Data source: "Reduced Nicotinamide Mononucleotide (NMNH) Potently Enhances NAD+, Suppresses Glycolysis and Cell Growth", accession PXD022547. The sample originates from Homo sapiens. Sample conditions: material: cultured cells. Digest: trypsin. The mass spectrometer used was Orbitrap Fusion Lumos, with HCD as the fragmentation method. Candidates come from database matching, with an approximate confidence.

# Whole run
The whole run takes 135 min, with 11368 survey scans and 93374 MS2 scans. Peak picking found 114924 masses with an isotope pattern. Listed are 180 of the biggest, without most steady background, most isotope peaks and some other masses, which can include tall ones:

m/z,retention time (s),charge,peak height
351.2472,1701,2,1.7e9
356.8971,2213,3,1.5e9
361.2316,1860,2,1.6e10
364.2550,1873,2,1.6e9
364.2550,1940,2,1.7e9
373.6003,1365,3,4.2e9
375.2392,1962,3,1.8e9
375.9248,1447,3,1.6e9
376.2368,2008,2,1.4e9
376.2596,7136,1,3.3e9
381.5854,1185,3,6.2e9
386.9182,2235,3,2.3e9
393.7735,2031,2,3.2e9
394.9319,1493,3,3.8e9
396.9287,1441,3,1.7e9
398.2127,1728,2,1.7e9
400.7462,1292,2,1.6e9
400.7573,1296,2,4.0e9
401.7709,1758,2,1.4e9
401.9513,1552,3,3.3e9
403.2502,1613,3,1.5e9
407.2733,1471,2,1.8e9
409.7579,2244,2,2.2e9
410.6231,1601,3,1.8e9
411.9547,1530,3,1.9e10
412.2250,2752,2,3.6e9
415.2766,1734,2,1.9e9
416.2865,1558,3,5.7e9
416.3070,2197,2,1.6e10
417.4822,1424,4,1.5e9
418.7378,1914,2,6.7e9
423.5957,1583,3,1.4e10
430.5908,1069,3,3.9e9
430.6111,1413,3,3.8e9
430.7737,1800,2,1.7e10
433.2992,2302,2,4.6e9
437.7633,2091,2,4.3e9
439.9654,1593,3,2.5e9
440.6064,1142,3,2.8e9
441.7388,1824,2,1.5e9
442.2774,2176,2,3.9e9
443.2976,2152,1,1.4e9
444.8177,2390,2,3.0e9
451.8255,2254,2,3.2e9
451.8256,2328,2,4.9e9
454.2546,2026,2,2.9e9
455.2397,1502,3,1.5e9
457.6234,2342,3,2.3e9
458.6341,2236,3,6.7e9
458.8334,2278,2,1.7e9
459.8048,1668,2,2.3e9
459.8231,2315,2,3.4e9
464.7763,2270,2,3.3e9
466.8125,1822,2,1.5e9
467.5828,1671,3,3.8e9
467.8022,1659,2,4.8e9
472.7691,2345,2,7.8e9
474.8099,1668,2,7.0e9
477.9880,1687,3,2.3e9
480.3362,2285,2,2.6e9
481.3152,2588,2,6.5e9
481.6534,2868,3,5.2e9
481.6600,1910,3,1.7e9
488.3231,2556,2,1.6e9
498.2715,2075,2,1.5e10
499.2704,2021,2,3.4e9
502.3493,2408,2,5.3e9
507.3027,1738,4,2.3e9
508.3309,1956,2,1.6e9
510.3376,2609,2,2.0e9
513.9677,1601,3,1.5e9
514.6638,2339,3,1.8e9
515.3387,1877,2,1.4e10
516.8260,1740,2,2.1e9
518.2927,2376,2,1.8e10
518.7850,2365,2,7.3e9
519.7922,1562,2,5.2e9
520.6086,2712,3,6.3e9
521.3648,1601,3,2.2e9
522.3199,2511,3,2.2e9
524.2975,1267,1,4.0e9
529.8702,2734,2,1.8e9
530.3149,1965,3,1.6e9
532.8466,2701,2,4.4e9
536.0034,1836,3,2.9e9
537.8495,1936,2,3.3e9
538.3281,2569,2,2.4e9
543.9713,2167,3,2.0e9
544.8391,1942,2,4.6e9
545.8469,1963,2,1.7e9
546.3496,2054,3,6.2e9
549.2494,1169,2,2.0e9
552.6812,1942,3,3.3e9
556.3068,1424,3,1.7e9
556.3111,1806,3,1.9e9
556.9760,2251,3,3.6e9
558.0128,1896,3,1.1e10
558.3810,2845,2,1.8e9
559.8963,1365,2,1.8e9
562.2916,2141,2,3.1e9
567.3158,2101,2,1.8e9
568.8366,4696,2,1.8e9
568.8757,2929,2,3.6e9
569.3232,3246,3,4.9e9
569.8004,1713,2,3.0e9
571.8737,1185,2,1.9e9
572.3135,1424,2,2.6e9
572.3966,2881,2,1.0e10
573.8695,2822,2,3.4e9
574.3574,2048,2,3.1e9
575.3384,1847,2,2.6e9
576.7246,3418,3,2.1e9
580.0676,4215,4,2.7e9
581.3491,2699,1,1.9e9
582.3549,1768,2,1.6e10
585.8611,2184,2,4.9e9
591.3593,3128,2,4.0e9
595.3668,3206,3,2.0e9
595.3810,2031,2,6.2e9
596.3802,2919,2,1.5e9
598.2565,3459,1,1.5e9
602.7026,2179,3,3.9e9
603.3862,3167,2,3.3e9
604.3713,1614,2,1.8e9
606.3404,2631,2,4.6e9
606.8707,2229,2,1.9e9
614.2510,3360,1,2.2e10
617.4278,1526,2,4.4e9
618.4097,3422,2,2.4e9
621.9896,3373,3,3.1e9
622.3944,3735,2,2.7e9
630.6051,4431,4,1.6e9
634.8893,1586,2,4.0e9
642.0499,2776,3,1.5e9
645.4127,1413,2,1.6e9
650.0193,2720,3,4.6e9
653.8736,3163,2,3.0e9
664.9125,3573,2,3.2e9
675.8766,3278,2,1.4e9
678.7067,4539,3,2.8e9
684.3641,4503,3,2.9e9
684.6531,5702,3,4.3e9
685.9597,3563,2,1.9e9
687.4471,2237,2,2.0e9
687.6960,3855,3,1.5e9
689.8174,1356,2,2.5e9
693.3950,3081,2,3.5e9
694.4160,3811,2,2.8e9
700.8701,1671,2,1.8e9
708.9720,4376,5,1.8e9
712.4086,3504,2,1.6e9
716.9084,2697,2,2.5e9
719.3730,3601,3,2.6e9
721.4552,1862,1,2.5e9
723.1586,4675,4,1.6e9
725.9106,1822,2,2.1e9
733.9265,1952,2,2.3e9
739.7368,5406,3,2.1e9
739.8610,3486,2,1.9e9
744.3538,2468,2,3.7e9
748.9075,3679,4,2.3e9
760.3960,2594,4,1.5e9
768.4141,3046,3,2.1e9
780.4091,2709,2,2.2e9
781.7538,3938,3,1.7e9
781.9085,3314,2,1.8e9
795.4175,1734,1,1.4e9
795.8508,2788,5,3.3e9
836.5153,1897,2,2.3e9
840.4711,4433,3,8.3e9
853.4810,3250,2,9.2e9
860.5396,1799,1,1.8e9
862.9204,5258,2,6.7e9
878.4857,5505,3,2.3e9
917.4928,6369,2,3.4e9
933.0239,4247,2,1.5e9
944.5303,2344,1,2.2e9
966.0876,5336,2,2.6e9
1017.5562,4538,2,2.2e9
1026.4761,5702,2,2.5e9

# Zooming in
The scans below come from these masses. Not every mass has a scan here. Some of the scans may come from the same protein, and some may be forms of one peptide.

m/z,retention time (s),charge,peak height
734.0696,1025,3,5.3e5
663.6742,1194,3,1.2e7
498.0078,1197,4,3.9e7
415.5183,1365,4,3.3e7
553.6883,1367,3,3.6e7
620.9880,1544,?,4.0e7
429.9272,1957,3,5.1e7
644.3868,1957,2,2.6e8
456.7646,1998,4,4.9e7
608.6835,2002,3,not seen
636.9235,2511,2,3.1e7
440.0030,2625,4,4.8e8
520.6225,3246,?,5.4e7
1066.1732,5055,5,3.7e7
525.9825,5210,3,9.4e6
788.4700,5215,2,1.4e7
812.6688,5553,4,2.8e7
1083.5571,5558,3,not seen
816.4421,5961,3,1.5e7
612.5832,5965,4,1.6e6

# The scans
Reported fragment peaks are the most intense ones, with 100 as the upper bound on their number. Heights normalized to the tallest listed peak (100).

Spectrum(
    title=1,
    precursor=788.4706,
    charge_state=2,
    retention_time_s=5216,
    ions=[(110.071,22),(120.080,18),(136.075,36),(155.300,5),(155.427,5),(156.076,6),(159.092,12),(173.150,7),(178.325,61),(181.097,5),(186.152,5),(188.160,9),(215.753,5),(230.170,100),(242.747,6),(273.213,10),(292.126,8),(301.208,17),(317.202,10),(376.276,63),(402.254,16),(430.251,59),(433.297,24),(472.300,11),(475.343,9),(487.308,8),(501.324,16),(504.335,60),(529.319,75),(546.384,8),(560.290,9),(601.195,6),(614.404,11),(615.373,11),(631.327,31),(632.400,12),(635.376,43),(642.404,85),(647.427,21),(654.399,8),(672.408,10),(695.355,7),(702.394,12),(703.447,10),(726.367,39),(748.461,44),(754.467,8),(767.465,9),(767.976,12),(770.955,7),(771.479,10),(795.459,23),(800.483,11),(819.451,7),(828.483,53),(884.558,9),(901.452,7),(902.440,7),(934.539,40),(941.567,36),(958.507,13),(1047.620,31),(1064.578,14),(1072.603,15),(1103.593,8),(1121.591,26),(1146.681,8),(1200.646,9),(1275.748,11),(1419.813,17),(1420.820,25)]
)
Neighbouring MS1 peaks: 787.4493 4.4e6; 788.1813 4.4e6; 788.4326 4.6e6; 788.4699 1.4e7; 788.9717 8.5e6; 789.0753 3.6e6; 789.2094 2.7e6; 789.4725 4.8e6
Peak assignments: y1 376.276, y3 504.335, y4 635.376, y5 748.461, y6 934.539, y7 1047.620, y8 1146.681, b1 301.208, b2 430.251, b3 529.319, b4 642.404, b5 828.483, b6 941.567, b7 1072.603, y3-NH3 487.308, a1 273.213, a2 402.254, a3 501.324, a4 614.404, a5 800.483, imm. W 159.092, intact tag 230.170
Top hit: [TMT6plex]-AEVLWLMGAK[TMT6plex] 98%
Source protein: Pre-mRNA-processing factor 6 (PRPF6, O94906)

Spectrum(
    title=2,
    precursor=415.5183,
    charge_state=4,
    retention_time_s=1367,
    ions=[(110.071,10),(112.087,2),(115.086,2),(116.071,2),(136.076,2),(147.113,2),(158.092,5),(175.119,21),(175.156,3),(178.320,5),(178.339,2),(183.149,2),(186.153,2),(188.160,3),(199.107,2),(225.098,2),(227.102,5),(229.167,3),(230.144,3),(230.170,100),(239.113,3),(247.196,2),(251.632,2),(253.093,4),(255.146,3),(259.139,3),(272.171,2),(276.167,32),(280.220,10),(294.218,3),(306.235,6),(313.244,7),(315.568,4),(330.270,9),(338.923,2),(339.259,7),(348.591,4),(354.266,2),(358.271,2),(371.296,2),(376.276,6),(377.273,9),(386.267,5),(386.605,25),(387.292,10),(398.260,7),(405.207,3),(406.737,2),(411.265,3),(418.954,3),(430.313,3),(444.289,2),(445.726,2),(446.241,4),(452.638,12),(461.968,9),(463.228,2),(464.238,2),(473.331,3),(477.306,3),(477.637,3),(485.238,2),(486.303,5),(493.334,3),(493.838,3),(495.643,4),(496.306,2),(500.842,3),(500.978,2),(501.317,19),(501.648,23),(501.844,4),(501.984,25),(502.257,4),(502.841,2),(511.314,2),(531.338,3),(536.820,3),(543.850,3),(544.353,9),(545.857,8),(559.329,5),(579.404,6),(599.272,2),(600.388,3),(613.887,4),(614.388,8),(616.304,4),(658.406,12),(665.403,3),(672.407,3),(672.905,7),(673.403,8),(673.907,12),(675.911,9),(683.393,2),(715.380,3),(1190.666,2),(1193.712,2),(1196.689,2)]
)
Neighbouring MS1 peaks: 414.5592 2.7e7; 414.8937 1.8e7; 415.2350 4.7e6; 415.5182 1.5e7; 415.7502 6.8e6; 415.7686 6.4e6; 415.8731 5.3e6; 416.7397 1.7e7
Peak assignments: y1 175.119, y2 276.167, y3 405.207, y4 502.257, y4++ 251.632, y5 616.304, y6 715.380, y7++ 536.820, b1++ 294.218, b2+++ 315.568, b3+++ 348.591, b4++ 579.404, b4+++ 386.605, b5+++ 418.954, b6+++ 461.968, b7+++ 495.643, y1-NH3 158.092, y2-NH3 259.139, y4-NH3 485.238, y5-NH3 599.272, prec-NH3++++ 411.265, imm. R-NH3 112.087, intact tag 230.170
Top hit: [TMT6plex]-K[TMT6plex]K[TMT6plex]VNPETR 99%
Source protein: Surfeit locus protein 1 (SURF1, Q15526)

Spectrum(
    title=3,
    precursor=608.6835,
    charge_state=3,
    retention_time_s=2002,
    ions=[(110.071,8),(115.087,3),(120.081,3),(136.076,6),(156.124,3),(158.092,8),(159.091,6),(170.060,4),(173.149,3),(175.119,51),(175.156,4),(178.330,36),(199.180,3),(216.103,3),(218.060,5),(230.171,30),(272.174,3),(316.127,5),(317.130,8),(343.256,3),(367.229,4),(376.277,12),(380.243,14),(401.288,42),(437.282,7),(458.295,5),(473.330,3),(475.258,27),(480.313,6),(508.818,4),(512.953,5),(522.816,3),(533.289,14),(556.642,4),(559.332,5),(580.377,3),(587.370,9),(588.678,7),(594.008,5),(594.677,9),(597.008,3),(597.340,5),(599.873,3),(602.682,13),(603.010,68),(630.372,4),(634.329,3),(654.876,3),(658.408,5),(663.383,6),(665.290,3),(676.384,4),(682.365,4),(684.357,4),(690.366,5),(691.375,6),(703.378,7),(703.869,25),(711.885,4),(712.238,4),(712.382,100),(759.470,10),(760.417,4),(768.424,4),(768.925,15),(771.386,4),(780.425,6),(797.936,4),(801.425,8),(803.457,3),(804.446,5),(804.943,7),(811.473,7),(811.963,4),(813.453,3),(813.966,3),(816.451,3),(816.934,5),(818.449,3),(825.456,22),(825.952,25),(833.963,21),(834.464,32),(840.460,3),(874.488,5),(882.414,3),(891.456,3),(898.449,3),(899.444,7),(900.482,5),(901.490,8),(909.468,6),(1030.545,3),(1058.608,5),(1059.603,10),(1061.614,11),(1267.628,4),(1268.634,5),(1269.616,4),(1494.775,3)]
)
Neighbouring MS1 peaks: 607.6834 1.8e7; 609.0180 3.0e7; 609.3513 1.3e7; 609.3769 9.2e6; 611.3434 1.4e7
Peak assignments: y1 175.119, y3 401.288, y6 780.425, y7 909.468, y8++ 533.289, b3 759.470, b3++ 380.243, b4++ 458.295, b5++ 522.816, b7++ 654.876, b8++ 712.382, b9++ 768.925, y1-NH3 158.092, y7-H2O 891.456, b8-H2O++ 703.378, b8-NH3++ 703.869, b9-NH3++ 760.417, prec-H2O+++ 602.682, prec-NH3+++ 603.010, imm. Y 136.076, intact tag 230.171
Top hit: [TMT6plex]-GK[TMT6plex]DREYTDIIR 99%
Source protein: Ubiquitin-conjugating enzyme E2 R1 (CDC34, P49427)

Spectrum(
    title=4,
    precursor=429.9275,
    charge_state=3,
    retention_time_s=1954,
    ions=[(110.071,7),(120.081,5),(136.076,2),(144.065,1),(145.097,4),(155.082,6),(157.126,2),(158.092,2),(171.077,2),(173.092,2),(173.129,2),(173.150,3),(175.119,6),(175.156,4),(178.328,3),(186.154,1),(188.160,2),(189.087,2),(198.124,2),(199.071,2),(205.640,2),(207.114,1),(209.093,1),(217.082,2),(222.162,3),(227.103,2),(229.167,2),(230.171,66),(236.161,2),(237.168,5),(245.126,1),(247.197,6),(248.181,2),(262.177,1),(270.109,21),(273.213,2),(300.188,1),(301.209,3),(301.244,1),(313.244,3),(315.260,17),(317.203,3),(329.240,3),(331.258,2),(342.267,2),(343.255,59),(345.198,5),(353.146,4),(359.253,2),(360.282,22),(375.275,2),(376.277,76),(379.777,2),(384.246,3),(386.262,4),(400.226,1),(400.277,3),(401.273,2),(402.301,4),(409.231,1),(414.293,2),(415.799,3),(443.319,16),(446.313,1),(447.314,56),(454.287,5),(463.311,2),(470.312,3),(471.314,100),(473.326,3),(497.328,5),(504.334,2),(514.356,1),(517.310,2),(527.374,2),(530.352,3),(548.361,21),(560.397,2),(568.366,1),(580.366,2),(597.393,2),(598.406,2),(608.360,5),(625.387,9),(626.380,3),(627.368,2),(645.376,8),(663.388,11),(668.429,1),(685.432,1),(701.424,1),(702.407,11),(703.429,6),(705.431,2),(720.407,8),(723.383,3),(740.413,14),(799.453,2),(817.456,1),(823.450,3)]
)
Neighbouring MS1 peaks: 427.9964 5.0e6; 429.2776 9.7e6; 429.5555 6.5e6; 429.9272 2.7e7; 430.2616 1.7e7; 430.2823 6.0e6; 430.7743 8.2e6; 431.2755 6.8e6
Peak assignments: y1 376.277, y2 447.314, y3 548.361, y4 663.388, y5 720.407, y6 817.456, y6++ 409.231, b1 343.255, b2 471.314, b3 568.366, b4 625.387, b5 740.413, y1-NH3 359.253, y3-H2O 530.352, y4-H2O 645.376, y5-H2O 702.407, y6-H2O 799.453, y6-H2O++ 400.226, b2-NH3 454.287, b4-NH3 608.360, b5-NH3 723.383, b6-H2O 823.450, a1 315.260, a2 443.319, a4 597.393, TA-CO internal 145.097, PG internal 155.082, TA internal 173.092, DT-CO internal 189.087, DT-H2O internal 199.071, DT internal 217.082, PGD internal 270.109, intact tag 230.171
Top hit: [TMT6plex]-LQPGDTAK[TMT6plex] 99%
Source protein: Pre-mRNA-processing factor 6 (PRPF6, O94906)

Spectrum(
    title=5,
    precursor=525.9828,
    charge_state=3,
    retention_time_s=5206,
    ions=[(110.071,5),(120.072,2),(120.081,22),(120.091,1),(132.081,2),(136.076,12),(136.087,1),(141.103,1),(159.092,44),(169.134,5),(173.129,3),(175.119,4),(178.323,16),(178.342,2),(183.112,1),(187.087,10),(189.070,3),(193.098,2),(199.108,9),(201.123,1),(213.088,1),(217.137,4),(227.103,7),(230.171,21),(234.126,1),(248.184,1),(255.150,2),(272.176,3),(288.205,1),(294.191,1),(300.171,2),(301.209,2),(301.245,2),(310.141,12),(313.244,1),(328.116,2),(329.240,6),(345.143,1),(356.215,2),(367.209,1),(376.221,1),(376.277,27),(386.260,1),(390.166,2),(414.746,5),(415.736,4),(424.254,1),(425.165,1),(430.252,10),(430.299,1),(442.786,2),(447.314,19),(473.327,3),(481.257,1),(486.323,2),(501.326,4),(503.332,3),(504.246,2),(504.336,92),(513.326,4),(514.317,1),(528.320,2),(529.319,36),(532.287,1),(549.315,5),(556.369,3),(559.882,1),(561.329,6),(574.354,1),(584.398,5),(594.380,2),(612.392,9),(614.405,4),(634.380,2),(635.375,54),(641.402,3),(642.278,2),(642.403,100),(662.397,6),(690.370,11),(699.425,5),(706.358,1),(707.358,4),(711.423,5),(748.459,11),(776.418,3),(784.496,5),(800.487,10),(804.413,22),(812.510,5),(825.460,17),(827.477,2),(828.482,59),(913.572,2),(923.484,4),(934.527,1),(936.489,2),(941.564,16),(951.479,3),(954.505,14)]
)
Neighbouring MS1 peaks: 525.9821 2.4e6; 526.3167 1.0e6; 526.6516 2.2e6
Same neutral mass as scan 1, in a different charge state and at about the same time. The peaks in common include scan 1's b3, b4, b5, b6, y1, y3, y4 and y5.
Peak assignments: y1 376.277, y2 447.314, y3 504.336, y4 635.375, y5 748.459, b1 301.209, b2 430.252, b3 529.319, b4 642.403, b5 828.482, b6 941.564, y3-H2O 486.323, a3 501.326, a4 614.405, a5 800.487, a6 913.572, MG internal 189.070, LW-CO internal 272.176, LW internal 300.171, imm. W 159.092, intact tag 230.171
Top hit: [TMT6plex]-AEVLWLMGAK[TMT6plex] 99%
Source protein: Pre-mRNA-processing factor 6 (PRPF6, O94906)

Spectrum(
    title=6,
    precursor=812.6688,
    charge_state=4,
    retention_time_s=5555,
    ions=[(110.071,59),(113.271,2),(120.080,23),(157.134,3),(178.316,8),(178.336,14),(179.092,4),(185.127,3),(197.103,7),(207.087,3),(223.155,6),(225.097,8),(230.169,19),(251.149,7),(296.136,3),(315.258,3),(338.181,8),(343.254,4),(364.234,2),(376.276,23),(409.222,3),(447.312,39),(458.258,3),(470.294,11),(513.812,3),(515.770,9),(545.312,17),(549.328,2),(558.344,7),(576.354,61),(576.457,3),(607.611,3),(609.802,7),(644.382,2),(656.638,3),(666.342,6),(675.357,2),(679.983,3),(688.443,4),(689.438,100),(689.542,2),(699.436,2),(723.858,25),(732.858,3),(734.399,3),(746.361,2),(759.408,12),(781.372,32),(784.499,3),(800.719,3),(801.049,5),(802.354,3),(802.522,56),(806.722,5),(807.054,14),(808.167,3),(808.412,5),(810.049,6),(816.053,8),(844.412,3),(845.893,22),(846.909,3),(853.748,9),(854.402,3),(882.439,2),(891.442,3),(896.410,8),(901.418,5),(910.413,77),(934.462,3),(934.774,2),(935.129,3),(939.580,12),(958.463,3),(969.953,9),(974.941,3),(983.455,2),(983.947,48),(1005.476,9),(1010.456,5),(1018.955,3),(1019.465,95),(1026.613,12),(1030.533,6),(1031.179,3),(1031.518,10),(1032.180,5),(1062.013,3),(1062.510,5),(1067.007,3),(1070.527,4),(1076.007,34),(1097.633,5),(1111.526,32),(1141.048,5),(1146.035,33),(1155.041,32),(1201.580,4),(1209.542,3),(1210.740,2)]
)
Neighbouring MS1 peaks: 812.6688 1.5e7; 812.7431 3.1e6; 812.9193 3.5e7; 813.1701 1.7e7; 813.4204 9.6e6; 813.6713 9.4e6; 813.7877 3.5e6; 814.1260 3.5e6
Peak assignments: y1 376.276, y2 447.312, y3 576.354, y4 689.438, y5 802.522, y6 939.580, y6++ 470.294, y7 1026.613, y7++ 513.812, y8++ 549.328, y9 1210.740, b1 343.254, b3 545.312, b4 644.382, b5 759.408, b6++ 458.258, b7 1030.533, b7++ 515.770, b9++ 609.802, b10++ 666.342, b11++ 723.858, b12++ 781.372, b13++ 845.893, b14++ 910.413, b15++ 983.947, b16++ 1019.465, b17++ 1076.007, b18++ 1111.526, b19++ 1155.041, b20+++ 816.053, b21+++ 853.748, b22+++ 891.442, b23+++ 934.462, y3-H2O 558.344, b8-NH3 1070.527, b9-NH3 1201.580, b15-H2O++ 974.941, b16-H2O++ 1010.456, b17-H2O++ 1067.007, b19-H2O++ 1146.035, a1 315.258, prec-H2O++++ 808.167, prec-NH3++++ 808.412, AL-CO internal 157.134, AL internal 185.127, SH-CO internal 197.103, SH-H2O internal 207.087, HL-CO internal 223.155, SH internal 225.097, HL internal 251.149, ASH internal 296.136, SHL internal 338.181, HLI internal 364.234, LASH internal 409.222, imm. H 110.071, imm. F 120.080, intact tag 230.169
Top hit: [TMT6plex]-LSDVDRDGMLDDEEFALASHLIEAK[TMT6plex] 99%
Source protein: EH domain-containing protein 2 (EHD2, Q9NZN4)

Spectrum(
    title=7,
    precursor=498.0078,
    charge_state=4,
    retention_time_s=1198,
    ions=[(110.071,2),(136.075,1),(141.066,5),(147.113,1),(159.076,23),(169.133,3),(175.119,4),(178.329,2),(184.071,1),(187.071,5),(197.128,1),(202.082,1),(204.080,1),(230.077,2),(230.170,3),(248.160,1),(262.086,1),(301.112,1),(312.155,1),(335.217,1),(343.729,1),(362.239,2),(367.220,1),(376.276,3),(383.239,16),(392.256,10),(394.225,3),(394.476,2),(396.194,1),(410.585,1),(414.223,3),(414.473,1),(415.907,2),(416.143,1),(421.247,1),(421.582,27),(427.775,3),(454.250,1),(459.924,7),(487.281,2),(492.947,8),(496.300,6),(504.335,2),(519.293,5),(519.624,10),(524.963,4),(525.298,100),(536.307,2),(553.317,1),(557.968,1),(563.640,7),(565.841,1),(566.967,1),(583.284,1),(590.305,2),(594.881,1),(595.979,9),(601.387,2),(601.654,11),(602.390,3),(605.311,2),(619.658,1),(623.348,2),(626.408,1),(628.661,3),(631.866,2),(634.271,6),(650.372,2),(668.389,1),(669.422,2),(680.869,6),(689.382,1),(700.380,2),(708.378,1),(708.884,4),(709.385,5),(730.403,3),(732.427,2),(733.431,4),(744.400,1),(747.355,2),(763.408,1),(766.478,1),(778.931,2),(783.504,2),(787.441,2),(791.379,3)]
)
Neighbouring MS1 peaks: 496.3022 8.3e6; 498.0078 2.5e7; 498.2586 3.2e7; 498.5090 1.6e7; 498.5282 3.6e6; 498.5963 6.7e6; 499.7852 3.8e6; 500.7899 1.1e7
Peak assignments: y1 175.119, y4++ 343.729, y5 783.504, y5++ 392.256, y6++ 427.775, y7++ 496.300, y8+++ 383.239, y9++ 631.866, y9+++ 421.582, y10++ 689.382, y10+++ 459.924, y11+++ 492.947, y12++ 787.441, y12+++ 525.298, y13+++ 563.640, y14+++ 601.654, b2 187.071, b3 301.112, b4 416.143, y4-NH3 669.422, y4-NH3++ 335.217, y5-NH3 766.478, y8-NH3++ 565.841, y10-NH3++ 680.869, y11-NH3++ 730.403, y12-NH3++ 778.931, a2 159.076, PV-CO internal 169.133, PV internal 197.128, ND-CO internal 202.082, ND internal 230.077, DPV internal 312.155, PVDDR internal 583.284, imm. H 110.071, intact tag 230.170
Top hit: DANDPVDDRHAPPGK[TMT6plex]R 99%
Source protein: Pre-mRNA-processing factor 6 (PRPF6, O94906)

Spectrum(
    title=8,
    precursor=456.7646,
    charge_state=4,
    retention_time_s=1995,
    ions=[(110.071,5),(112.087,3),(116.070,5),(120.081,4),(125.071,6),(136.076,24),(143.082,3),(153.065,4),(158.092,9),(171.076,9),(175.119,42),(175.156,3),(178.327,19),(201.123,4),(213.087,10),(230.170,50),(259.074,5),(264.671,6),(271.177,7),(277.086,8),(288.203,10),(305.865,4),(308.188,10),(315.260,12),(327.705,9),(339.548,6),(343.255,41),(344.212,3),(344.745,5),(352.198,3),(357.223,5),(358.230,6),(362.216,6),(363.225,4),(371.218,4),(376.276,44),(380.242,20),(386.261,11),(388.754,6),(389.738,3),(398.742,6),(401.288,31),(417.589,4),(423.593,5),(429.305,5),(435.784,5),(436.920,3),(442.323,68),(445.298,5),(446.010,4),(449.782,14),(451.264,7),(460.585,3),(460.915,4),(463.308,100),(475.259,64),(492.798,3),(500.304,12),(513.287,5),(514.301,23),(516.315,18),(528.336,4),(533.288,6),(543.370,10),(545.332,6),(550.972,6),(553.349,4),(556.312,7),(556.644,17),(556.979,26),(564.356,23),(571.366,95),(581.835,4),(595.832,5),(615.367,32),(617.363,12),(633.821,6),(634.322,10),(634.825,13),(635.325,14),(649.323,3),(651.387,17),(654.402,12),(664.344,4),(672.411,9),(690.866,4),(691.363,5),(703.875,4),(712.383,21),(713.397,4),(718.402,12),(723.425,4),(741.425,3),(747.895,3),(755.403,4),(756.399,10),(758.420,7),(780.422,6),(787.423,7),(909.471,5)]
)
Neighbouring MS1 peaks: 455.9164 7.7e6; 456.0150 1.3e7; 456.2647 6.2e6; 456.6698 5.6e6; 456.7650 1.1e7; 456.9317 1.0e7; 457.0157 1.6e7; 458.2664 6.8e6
The same neutral mass as scan 3, at another charge and at about the same time. Recurring here: that scan's b3++, b8++, y1, y3, y6, y7 and y8++.
Peak assignments: y1 175.119, y2 288.203, y3 401.288, y4 516.315, y5 617.363, y6 780.422, y7 909.471, y8++ 533.288, y10+++ 513.287, b3++ 380.242, b4+++ 305.865, b7+++ 436.920, b8++ 712.383, b8+++ 475.259, y1-NH3 158.092, y2-NH3 271.177, b4-NH3++ 449.782, b5-NH3++ 514.301, b6-NH3++ 595.832, b8-NH3++ 703.875, imm. R-NH3 112.087, imm. Y 136.076, intact tag 230.170
Top hit: [TMT6plex]-GK[TMT6plex]DREYTDIIR 99%
Source protein: Ubiquitin-conjugating enzyme E2 R1 (CDC34, P49427)
Further peaks fit a co-eluting peptide: [TMT6plex]-IVEM[Oxidation]STSK[TMT6plex]/3 at m/z 456.93, with y1 376.276, b2 442.323, y2 463.308, y3 564.356, b3 571.366, y4 651.387, b4 718.402

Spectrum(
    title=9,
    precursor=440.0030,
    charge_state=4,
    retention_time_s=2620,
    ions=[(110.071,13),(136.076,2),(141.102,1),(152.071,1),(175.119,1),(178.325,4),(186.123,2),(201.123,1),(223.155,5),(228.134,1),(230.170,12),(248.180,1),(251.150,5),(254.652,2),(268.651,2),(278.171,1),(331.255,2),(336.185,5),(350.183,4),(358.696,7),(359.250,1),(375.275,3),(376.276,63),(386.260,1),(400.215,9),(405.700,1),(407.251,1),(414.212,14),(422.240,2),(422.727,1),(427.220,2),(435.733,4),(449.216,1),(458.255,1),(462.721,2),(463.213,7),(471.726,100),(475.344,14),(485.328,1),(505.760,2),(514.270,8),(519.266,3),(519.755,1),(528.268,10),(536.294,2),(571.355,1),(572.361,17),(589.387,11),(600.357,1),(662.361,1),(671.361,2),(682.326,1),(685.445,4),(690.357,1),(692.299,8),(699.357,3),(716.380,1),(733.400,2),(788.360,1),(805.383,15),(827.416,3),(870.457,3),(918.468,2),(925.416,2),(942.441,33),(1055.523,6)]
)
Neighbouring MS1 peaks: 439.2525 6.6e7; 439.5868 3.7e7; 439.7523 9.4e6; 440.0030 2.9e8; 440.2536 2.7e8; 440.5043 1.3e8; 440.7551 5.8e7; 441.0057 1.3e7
Peak assignments: none
Top hit: no confident match

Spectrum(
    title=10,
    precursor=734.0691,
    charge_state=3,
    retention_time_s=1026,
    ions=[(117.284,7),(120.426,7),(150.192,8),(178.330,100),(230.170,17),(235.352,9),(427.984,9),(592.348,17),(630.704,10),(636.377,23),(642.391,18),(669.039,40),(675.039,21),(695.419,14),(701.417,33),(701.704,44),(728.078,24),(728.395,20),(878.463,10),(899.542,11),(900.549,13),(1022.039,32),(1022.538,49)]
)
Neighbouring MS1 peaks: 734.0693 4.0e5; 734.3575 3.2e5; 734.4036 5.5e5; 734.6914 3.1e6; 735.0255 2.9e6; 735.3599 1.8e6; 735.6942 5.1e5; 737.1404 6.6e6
Peak assignments: none
Top hit: no peptide assigned

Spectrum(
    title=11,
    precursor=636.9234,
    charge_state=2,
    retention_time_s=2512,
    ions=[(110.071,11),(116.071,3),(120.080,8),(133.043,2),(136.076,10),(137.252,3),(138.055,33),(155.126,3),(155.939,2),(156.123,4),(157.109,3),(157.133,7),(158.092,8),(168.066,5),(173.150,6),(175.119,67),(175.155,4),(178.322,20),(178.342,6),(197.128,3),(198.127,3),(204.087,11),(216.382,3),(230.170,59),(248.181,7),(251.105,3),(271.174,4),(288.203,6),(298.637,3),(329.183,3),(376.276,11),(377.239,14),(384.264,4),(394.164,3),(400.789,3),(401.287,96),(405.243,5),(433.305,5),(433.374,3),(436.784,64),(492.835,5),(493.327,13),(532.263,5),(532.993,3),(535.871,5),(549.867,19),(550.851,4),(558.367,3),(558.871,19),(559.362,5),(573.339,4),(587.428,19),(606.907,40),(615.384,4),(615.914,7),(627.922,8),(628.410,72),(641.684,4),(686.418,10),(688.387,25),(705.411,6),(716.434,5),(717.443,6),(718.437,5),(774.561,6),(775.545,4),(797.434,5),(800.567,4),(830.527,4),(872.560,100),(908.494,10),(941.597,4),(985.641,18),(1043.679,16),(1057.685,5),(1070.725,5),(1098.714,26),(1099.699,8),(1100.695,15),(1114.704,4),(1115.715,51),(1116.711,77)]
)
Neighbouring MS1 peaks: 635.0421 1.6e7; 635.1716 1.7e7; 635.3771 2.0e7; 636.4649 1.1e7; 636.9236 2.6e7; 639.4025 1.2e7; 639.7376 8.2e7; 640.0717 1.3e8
Peak assignments: y1 175.119, y2 288.203, y3 401.287, y5 573.339, y6 686.418, b1 587.428, b4 872.560, b4++ 436.784, b5 985.641, b5++ 493.327, b6++ 549.867, y1-H2O 157.109, y1-NH3 158.092, y2-NH3 271.174, y3-NH3 384.264, prec-H2O++ 627.922, prec-NH3++ 628.410, intact tag 230.170
Top hit: [TMT6plex]-K[TMT6plex]IGDILR 90%
Source protein: Pre-mRNA-processing factor 6 (PRPF6, O94906)

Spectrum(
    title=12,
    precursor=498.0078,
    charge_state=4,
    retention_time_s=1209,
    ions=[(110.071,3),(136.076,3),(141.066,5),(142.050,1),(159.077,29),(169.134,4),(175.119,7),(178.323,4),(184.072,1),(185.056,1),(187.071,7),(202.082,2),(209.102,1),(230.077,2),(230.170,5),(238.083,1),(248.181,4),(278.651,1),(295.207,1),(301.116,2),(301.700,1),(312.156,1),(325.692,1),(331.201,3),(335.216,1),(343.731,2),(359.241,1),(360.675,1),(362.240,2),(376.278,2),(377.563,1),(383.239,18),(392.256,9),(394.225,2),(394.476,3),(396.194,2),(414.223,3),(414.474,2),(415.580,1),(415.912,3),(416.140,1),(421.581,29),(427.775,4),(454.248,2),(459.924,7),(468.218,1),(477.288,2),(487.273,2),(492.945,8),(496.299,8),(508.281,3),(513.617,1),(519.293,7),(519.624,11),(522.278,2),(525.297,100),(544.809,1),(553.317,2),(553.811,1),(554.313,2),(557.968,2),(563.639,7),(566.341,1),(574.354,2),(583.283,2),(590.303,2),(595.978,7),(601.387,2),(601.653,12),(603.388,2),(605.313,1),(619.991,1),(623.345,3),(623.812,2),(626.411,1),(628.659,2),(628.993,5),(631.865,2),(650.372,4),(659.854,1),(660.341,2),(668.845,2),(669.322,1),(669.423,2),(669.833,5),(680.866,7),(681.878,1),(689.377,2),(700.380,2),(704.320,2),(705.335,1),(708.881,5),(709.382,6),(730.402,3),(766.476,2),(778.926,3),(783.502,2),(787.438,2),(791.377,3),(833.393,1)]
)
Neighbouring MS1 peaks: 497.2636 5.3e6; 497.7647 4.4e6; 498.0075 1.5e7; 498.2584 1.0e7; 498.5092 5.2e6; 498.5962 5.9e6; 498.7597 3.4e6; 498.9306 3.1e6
The same precursor as scan 7 and at about the same time. The peaks in common include scan 7's y9+++, y10++, y10+++, y11+++, y12++, y12+++, y13+++ and y14+++.
Peak assignments: y1 175.119, y3++ 295.207, y4++ 343.731, y5 783.502, y5++ 392.256, y6++ 427.775, y7++ 496.299, y7+++ 331.201, y8++ 574.354, y8+++ 383.239, y9++ 631.865, y9+++ 421.581, y10++ 689.377, y10+++ 459.924, y11+++ 492.945, y12++ 787.438, y12+++ 525.297, y13+++ 563.639, y14+++ 601.653, b2 187.071, b3 301.116, b4 416.140, y4-NH3 669.423, y4-NH3++ 335.216, y5-NH3 766.476, y9-NH3++ 623.345, y10-NH3++ 680.866, y11-NH3++ 730.402, y12-NH3++ 778.926, a2 159.077, ND-CO internal 202.082, HA internal 209.102, ND internal 230.077, DPV internal 312.156, PVDDR internal 583.283, imm. H 110.071, intact tag 230.170
Top hit: DANDPVDDRHAPPGK[TMT6plex]R 99%
Source protein: Pre-mRNA-processing factor 6 (PRPF6, O94906)

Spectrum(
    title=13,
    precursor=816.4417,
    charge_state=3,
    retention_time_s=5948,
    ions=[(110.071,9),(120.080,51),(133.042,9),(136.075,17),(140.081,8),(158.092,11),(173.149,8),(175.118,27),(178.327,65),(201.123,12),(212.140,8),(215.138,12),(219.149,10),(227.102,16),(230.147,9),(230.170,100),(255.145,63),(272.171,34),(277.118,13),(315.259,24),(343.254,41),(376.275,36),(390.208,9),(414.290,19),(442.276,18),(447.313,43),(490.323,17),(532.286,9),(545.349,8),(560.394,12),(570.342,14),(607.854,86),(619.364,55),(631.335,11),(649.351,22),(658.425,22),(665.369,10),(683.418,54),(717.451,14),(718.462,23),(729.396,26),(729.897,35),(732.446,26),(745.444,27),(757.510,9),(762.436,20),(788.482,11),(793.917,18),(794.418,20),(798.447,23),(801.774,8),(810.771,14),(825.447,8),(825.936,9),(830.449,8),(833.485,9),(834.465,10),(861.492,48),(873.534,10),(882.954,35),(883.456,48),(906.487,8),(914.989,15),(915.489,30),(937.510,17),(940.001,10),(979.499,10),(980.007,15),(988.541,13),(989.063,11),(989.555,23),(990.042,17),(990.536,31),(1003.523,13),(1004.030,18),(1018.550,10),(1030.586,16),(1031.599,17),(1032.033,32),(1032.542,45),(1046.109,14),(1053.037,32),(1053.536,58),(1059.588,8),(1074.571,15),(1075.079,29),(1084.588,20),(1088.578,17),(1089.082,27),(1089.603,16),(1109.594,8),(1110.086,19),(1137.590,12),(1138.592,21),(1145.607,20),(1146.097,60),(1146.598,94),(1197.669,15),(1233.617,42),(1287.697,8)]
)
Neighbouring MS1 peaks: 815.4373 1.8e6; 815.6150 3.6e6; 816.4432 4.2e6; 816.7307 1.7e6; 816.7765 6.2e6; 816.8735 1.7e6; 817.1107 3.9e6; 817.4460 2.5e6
Peak assignments: y1 175.118, y2 272.171, y4 442.276, y6 683.418, y7 798.447, y10++ 607.854, y11++ 665.369, y12++ 729.396, y13++ 793.917, y15++ 914.989, y16++ 979.499, y17++ 1053.037, b1 343.254, b2 490.323, b3 619.364, b4 732.446, b5 861.492, b6 990.536, b8 1233.617, b11++ 825.447, b12++ 882.954, b14++ 1003.523, b15++ 1032.033, b16++ 1088.578, y1-NH3 158.092, y2-NH3 255.145, y9-NH3 1084.588, y10-NH3 1197.669, a1 315.259, prec-NH3+++ 810.771, FE internal 277.118, DLFR internal 532.286, imm. F 120.080, intact tag 230.170, y12++ M+1 729.897, y13++ M+1 794.418, b12++ M+1 883.456, y15++ M+1 915.489, y16++ M+1 980.007, b14++ M+1 1004.030, b15++ M+1 1032.542, y17++ M+1 1053.536, b16++ M+1 1089.082
Top hit: [TMT6plex]-LFELEEQDLFRDIQGLPR 99%
Source protein: EH domain-containing protein 2 (EHD2, Q9NZN4)

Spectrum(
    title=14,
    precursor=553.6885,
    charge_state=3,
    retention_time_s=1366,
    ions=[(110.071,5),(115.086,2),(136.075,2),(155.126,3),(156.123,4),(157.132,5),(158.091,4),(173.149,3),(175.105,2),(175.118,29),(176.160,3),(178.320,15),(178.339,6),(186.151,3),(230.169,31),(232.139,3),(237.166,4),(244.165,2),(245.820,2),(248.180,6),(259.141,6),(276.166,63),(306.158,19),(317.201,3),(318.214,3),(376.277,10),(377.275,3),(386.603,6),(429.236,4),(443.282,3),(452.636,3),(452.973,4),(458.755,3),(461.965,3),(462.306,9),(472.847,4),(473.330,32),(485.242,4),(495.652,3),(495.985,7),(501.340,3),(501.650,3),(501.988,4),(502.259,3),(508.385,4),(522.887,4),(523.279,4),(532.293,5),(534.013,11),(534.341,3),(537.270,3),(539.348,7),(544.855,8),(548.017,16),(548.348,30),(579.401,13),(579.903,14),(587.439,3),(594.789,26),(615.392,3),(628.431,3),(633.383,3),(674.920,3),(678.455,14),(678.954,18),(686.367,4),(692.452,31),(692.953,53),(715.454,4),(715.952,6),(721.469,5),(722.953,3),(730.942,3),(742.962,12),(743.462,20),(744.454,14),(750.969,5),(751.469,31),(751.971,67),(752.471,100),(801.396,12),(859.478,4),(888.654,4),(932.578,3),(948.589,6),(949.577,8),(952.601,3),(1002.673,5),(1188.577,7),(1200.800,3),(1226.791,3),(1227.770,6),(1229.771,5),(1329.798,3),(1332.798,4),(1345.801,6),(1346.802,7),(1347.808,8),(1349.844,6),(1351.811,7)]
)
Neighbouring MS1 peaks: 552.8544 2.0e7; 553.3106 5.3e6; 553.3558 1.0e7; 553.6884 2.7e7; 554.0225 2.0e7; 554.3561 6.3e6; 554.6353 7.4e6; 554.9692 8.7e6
Same neutral mass as scan 2, in a different charge state and at about the same time. Recurring here: that scan's b4++, y1, y2 and y4.
Peak assignments: y1 175.118, y2 276.166, y4 502.259, b1 587.439, b2++ 472.847, b4++ 579.401, b6++ 692.452, b7++ 742.962, y1-NH3 158.091, y2-NH3 259.141, y4-NH3 485.242, prec-NH3+++ 548.017, intact tag 230.169, prec-NH3+++ M+1 548.348, b4++ M+1 579.903, b7++ M+1 743.462
Top hit: [TMT6plex]-K[TMT6plex]K[TMT6plex]VNPETR 95%
Source protein: Surfeit locus protein 1 (SURF1, Q15526)

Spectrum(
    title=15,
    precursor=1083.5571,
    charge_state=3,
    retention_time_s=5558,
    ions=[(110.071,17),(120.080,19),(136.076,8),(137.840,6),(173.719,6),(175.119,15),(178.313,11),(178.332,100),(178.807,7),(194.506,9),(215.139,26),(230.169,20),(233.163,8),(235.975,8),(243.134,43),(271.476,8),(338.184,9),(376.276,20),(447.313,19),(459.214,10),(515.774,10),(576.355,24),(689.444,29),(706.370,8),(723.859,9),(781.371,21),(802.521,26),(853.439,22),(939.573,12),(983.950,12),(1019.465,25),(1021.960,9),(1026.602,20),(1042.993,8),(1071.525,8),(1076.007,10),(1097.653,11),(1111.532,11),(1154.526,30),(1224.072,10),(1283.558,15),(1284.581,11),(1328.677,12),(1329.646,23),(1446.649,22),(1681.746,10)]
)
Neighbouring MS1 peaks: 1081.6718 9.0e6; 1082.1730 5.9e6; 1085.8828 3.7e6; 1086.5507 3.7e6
Peak assignments: y1 376.276, y2 447.313, y3 576.355, y4 689.444, y5 802.521, y6 939.573, y7 1026.602, y8 1097.653, b7++ 515.774, b11++ 723.859, b12++ 781.371, b15++ 983.950, b16++ 1019.465, b17++ 1076.007, b18++ 1111.532, SHL internal 338.184, imm. H 110.071, imm. F 120.080, intact tag 230.169
Top hit: [TMT6plex]-LSDVDRDGMLDDEEFALASHLIEAK[TMT6plex] via the M+1 peak 99%
Source protein: EH domain-containing protein 2 (EHD2, Q9NZN4)

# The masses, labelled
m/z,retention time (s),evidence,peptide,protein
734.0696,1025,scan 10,not assigned,-
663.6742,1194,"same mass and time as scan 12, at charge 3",DANDPVDDRHAPPGK[TMT6plex]R,PRPF6
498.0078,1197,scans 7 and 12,DANDPVDDRHAPPGK[TMT6plex]R,PRPF6
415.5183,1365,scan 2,[TMT6plex]-K[TMT6plex]K[TMT6plex]VNPETR,SURF1
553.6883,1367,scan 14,[TMT6plex]-K[TMT6plex]K[TMT6plex]VNPETR,SURF1
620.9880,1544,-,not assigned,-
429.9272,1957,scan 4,[TMT6plex]-LQPGDTAK[TMT6plex],PRPF6
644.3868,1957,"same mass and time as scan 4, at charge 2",[TMT6plex]-LQPGDTAK[TMT6plex],PRPF6
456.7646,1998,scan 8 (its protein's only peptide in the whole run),[TMT6plex]-GK[TMT6plex]DREYTDIIR,CDC34 (rests on one peptide)
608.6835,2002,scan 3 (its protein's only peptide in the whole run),[TMT6plex]-GK[TMT6plex]DREYTDIIR,CDC34 (rests on one peptide)
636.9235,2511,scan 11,[TMT6plex]-K[TMT6plex]IGDILR,PRPF6
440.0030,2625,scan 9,not assigned,-
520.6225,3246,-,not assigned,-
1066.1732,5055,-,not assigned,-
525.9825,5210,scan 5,[TMT6plex]-AEVLWLMGAK[TMT6plex],PRPF6
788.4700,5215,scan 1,[TMT6plex]-AEVLWLMGAK[TMT6plex],PRPF6
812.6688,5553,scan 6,[TMT6plex]-LSDVDRDGMLDDEEFALASHLIEAK[TMT6plex],EHD2
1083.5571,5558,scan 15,[TMT6plex]-LSDVDRDGMLDDEEFALASHLIEAK[TMT6plex] via the M+1 peak,EHD2
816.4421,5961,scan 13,[TMT6plex]-LFELEEQDLFRDIQGLPR,EHD2
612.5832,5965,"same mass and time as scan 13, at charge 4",[TMT6plex]-LFELEEQDLFRDIQGLPR,EHD2

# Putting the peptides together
- Scans 1, 4, 5, 7, 11 and 12: 4 peptides of Pre-mRNA-processing factor 6 (PRPF6, O94906). These scans cover residues 39-54, 352-359, 607-616 and 925-931 of its 941 residues.
- Scans 6, 13 and 15: 2 peptides of EH domain-containing protein 2 (EHD2, Q9NZN4). These scans cover residues 270-287 and 492-516 of its 543 residues.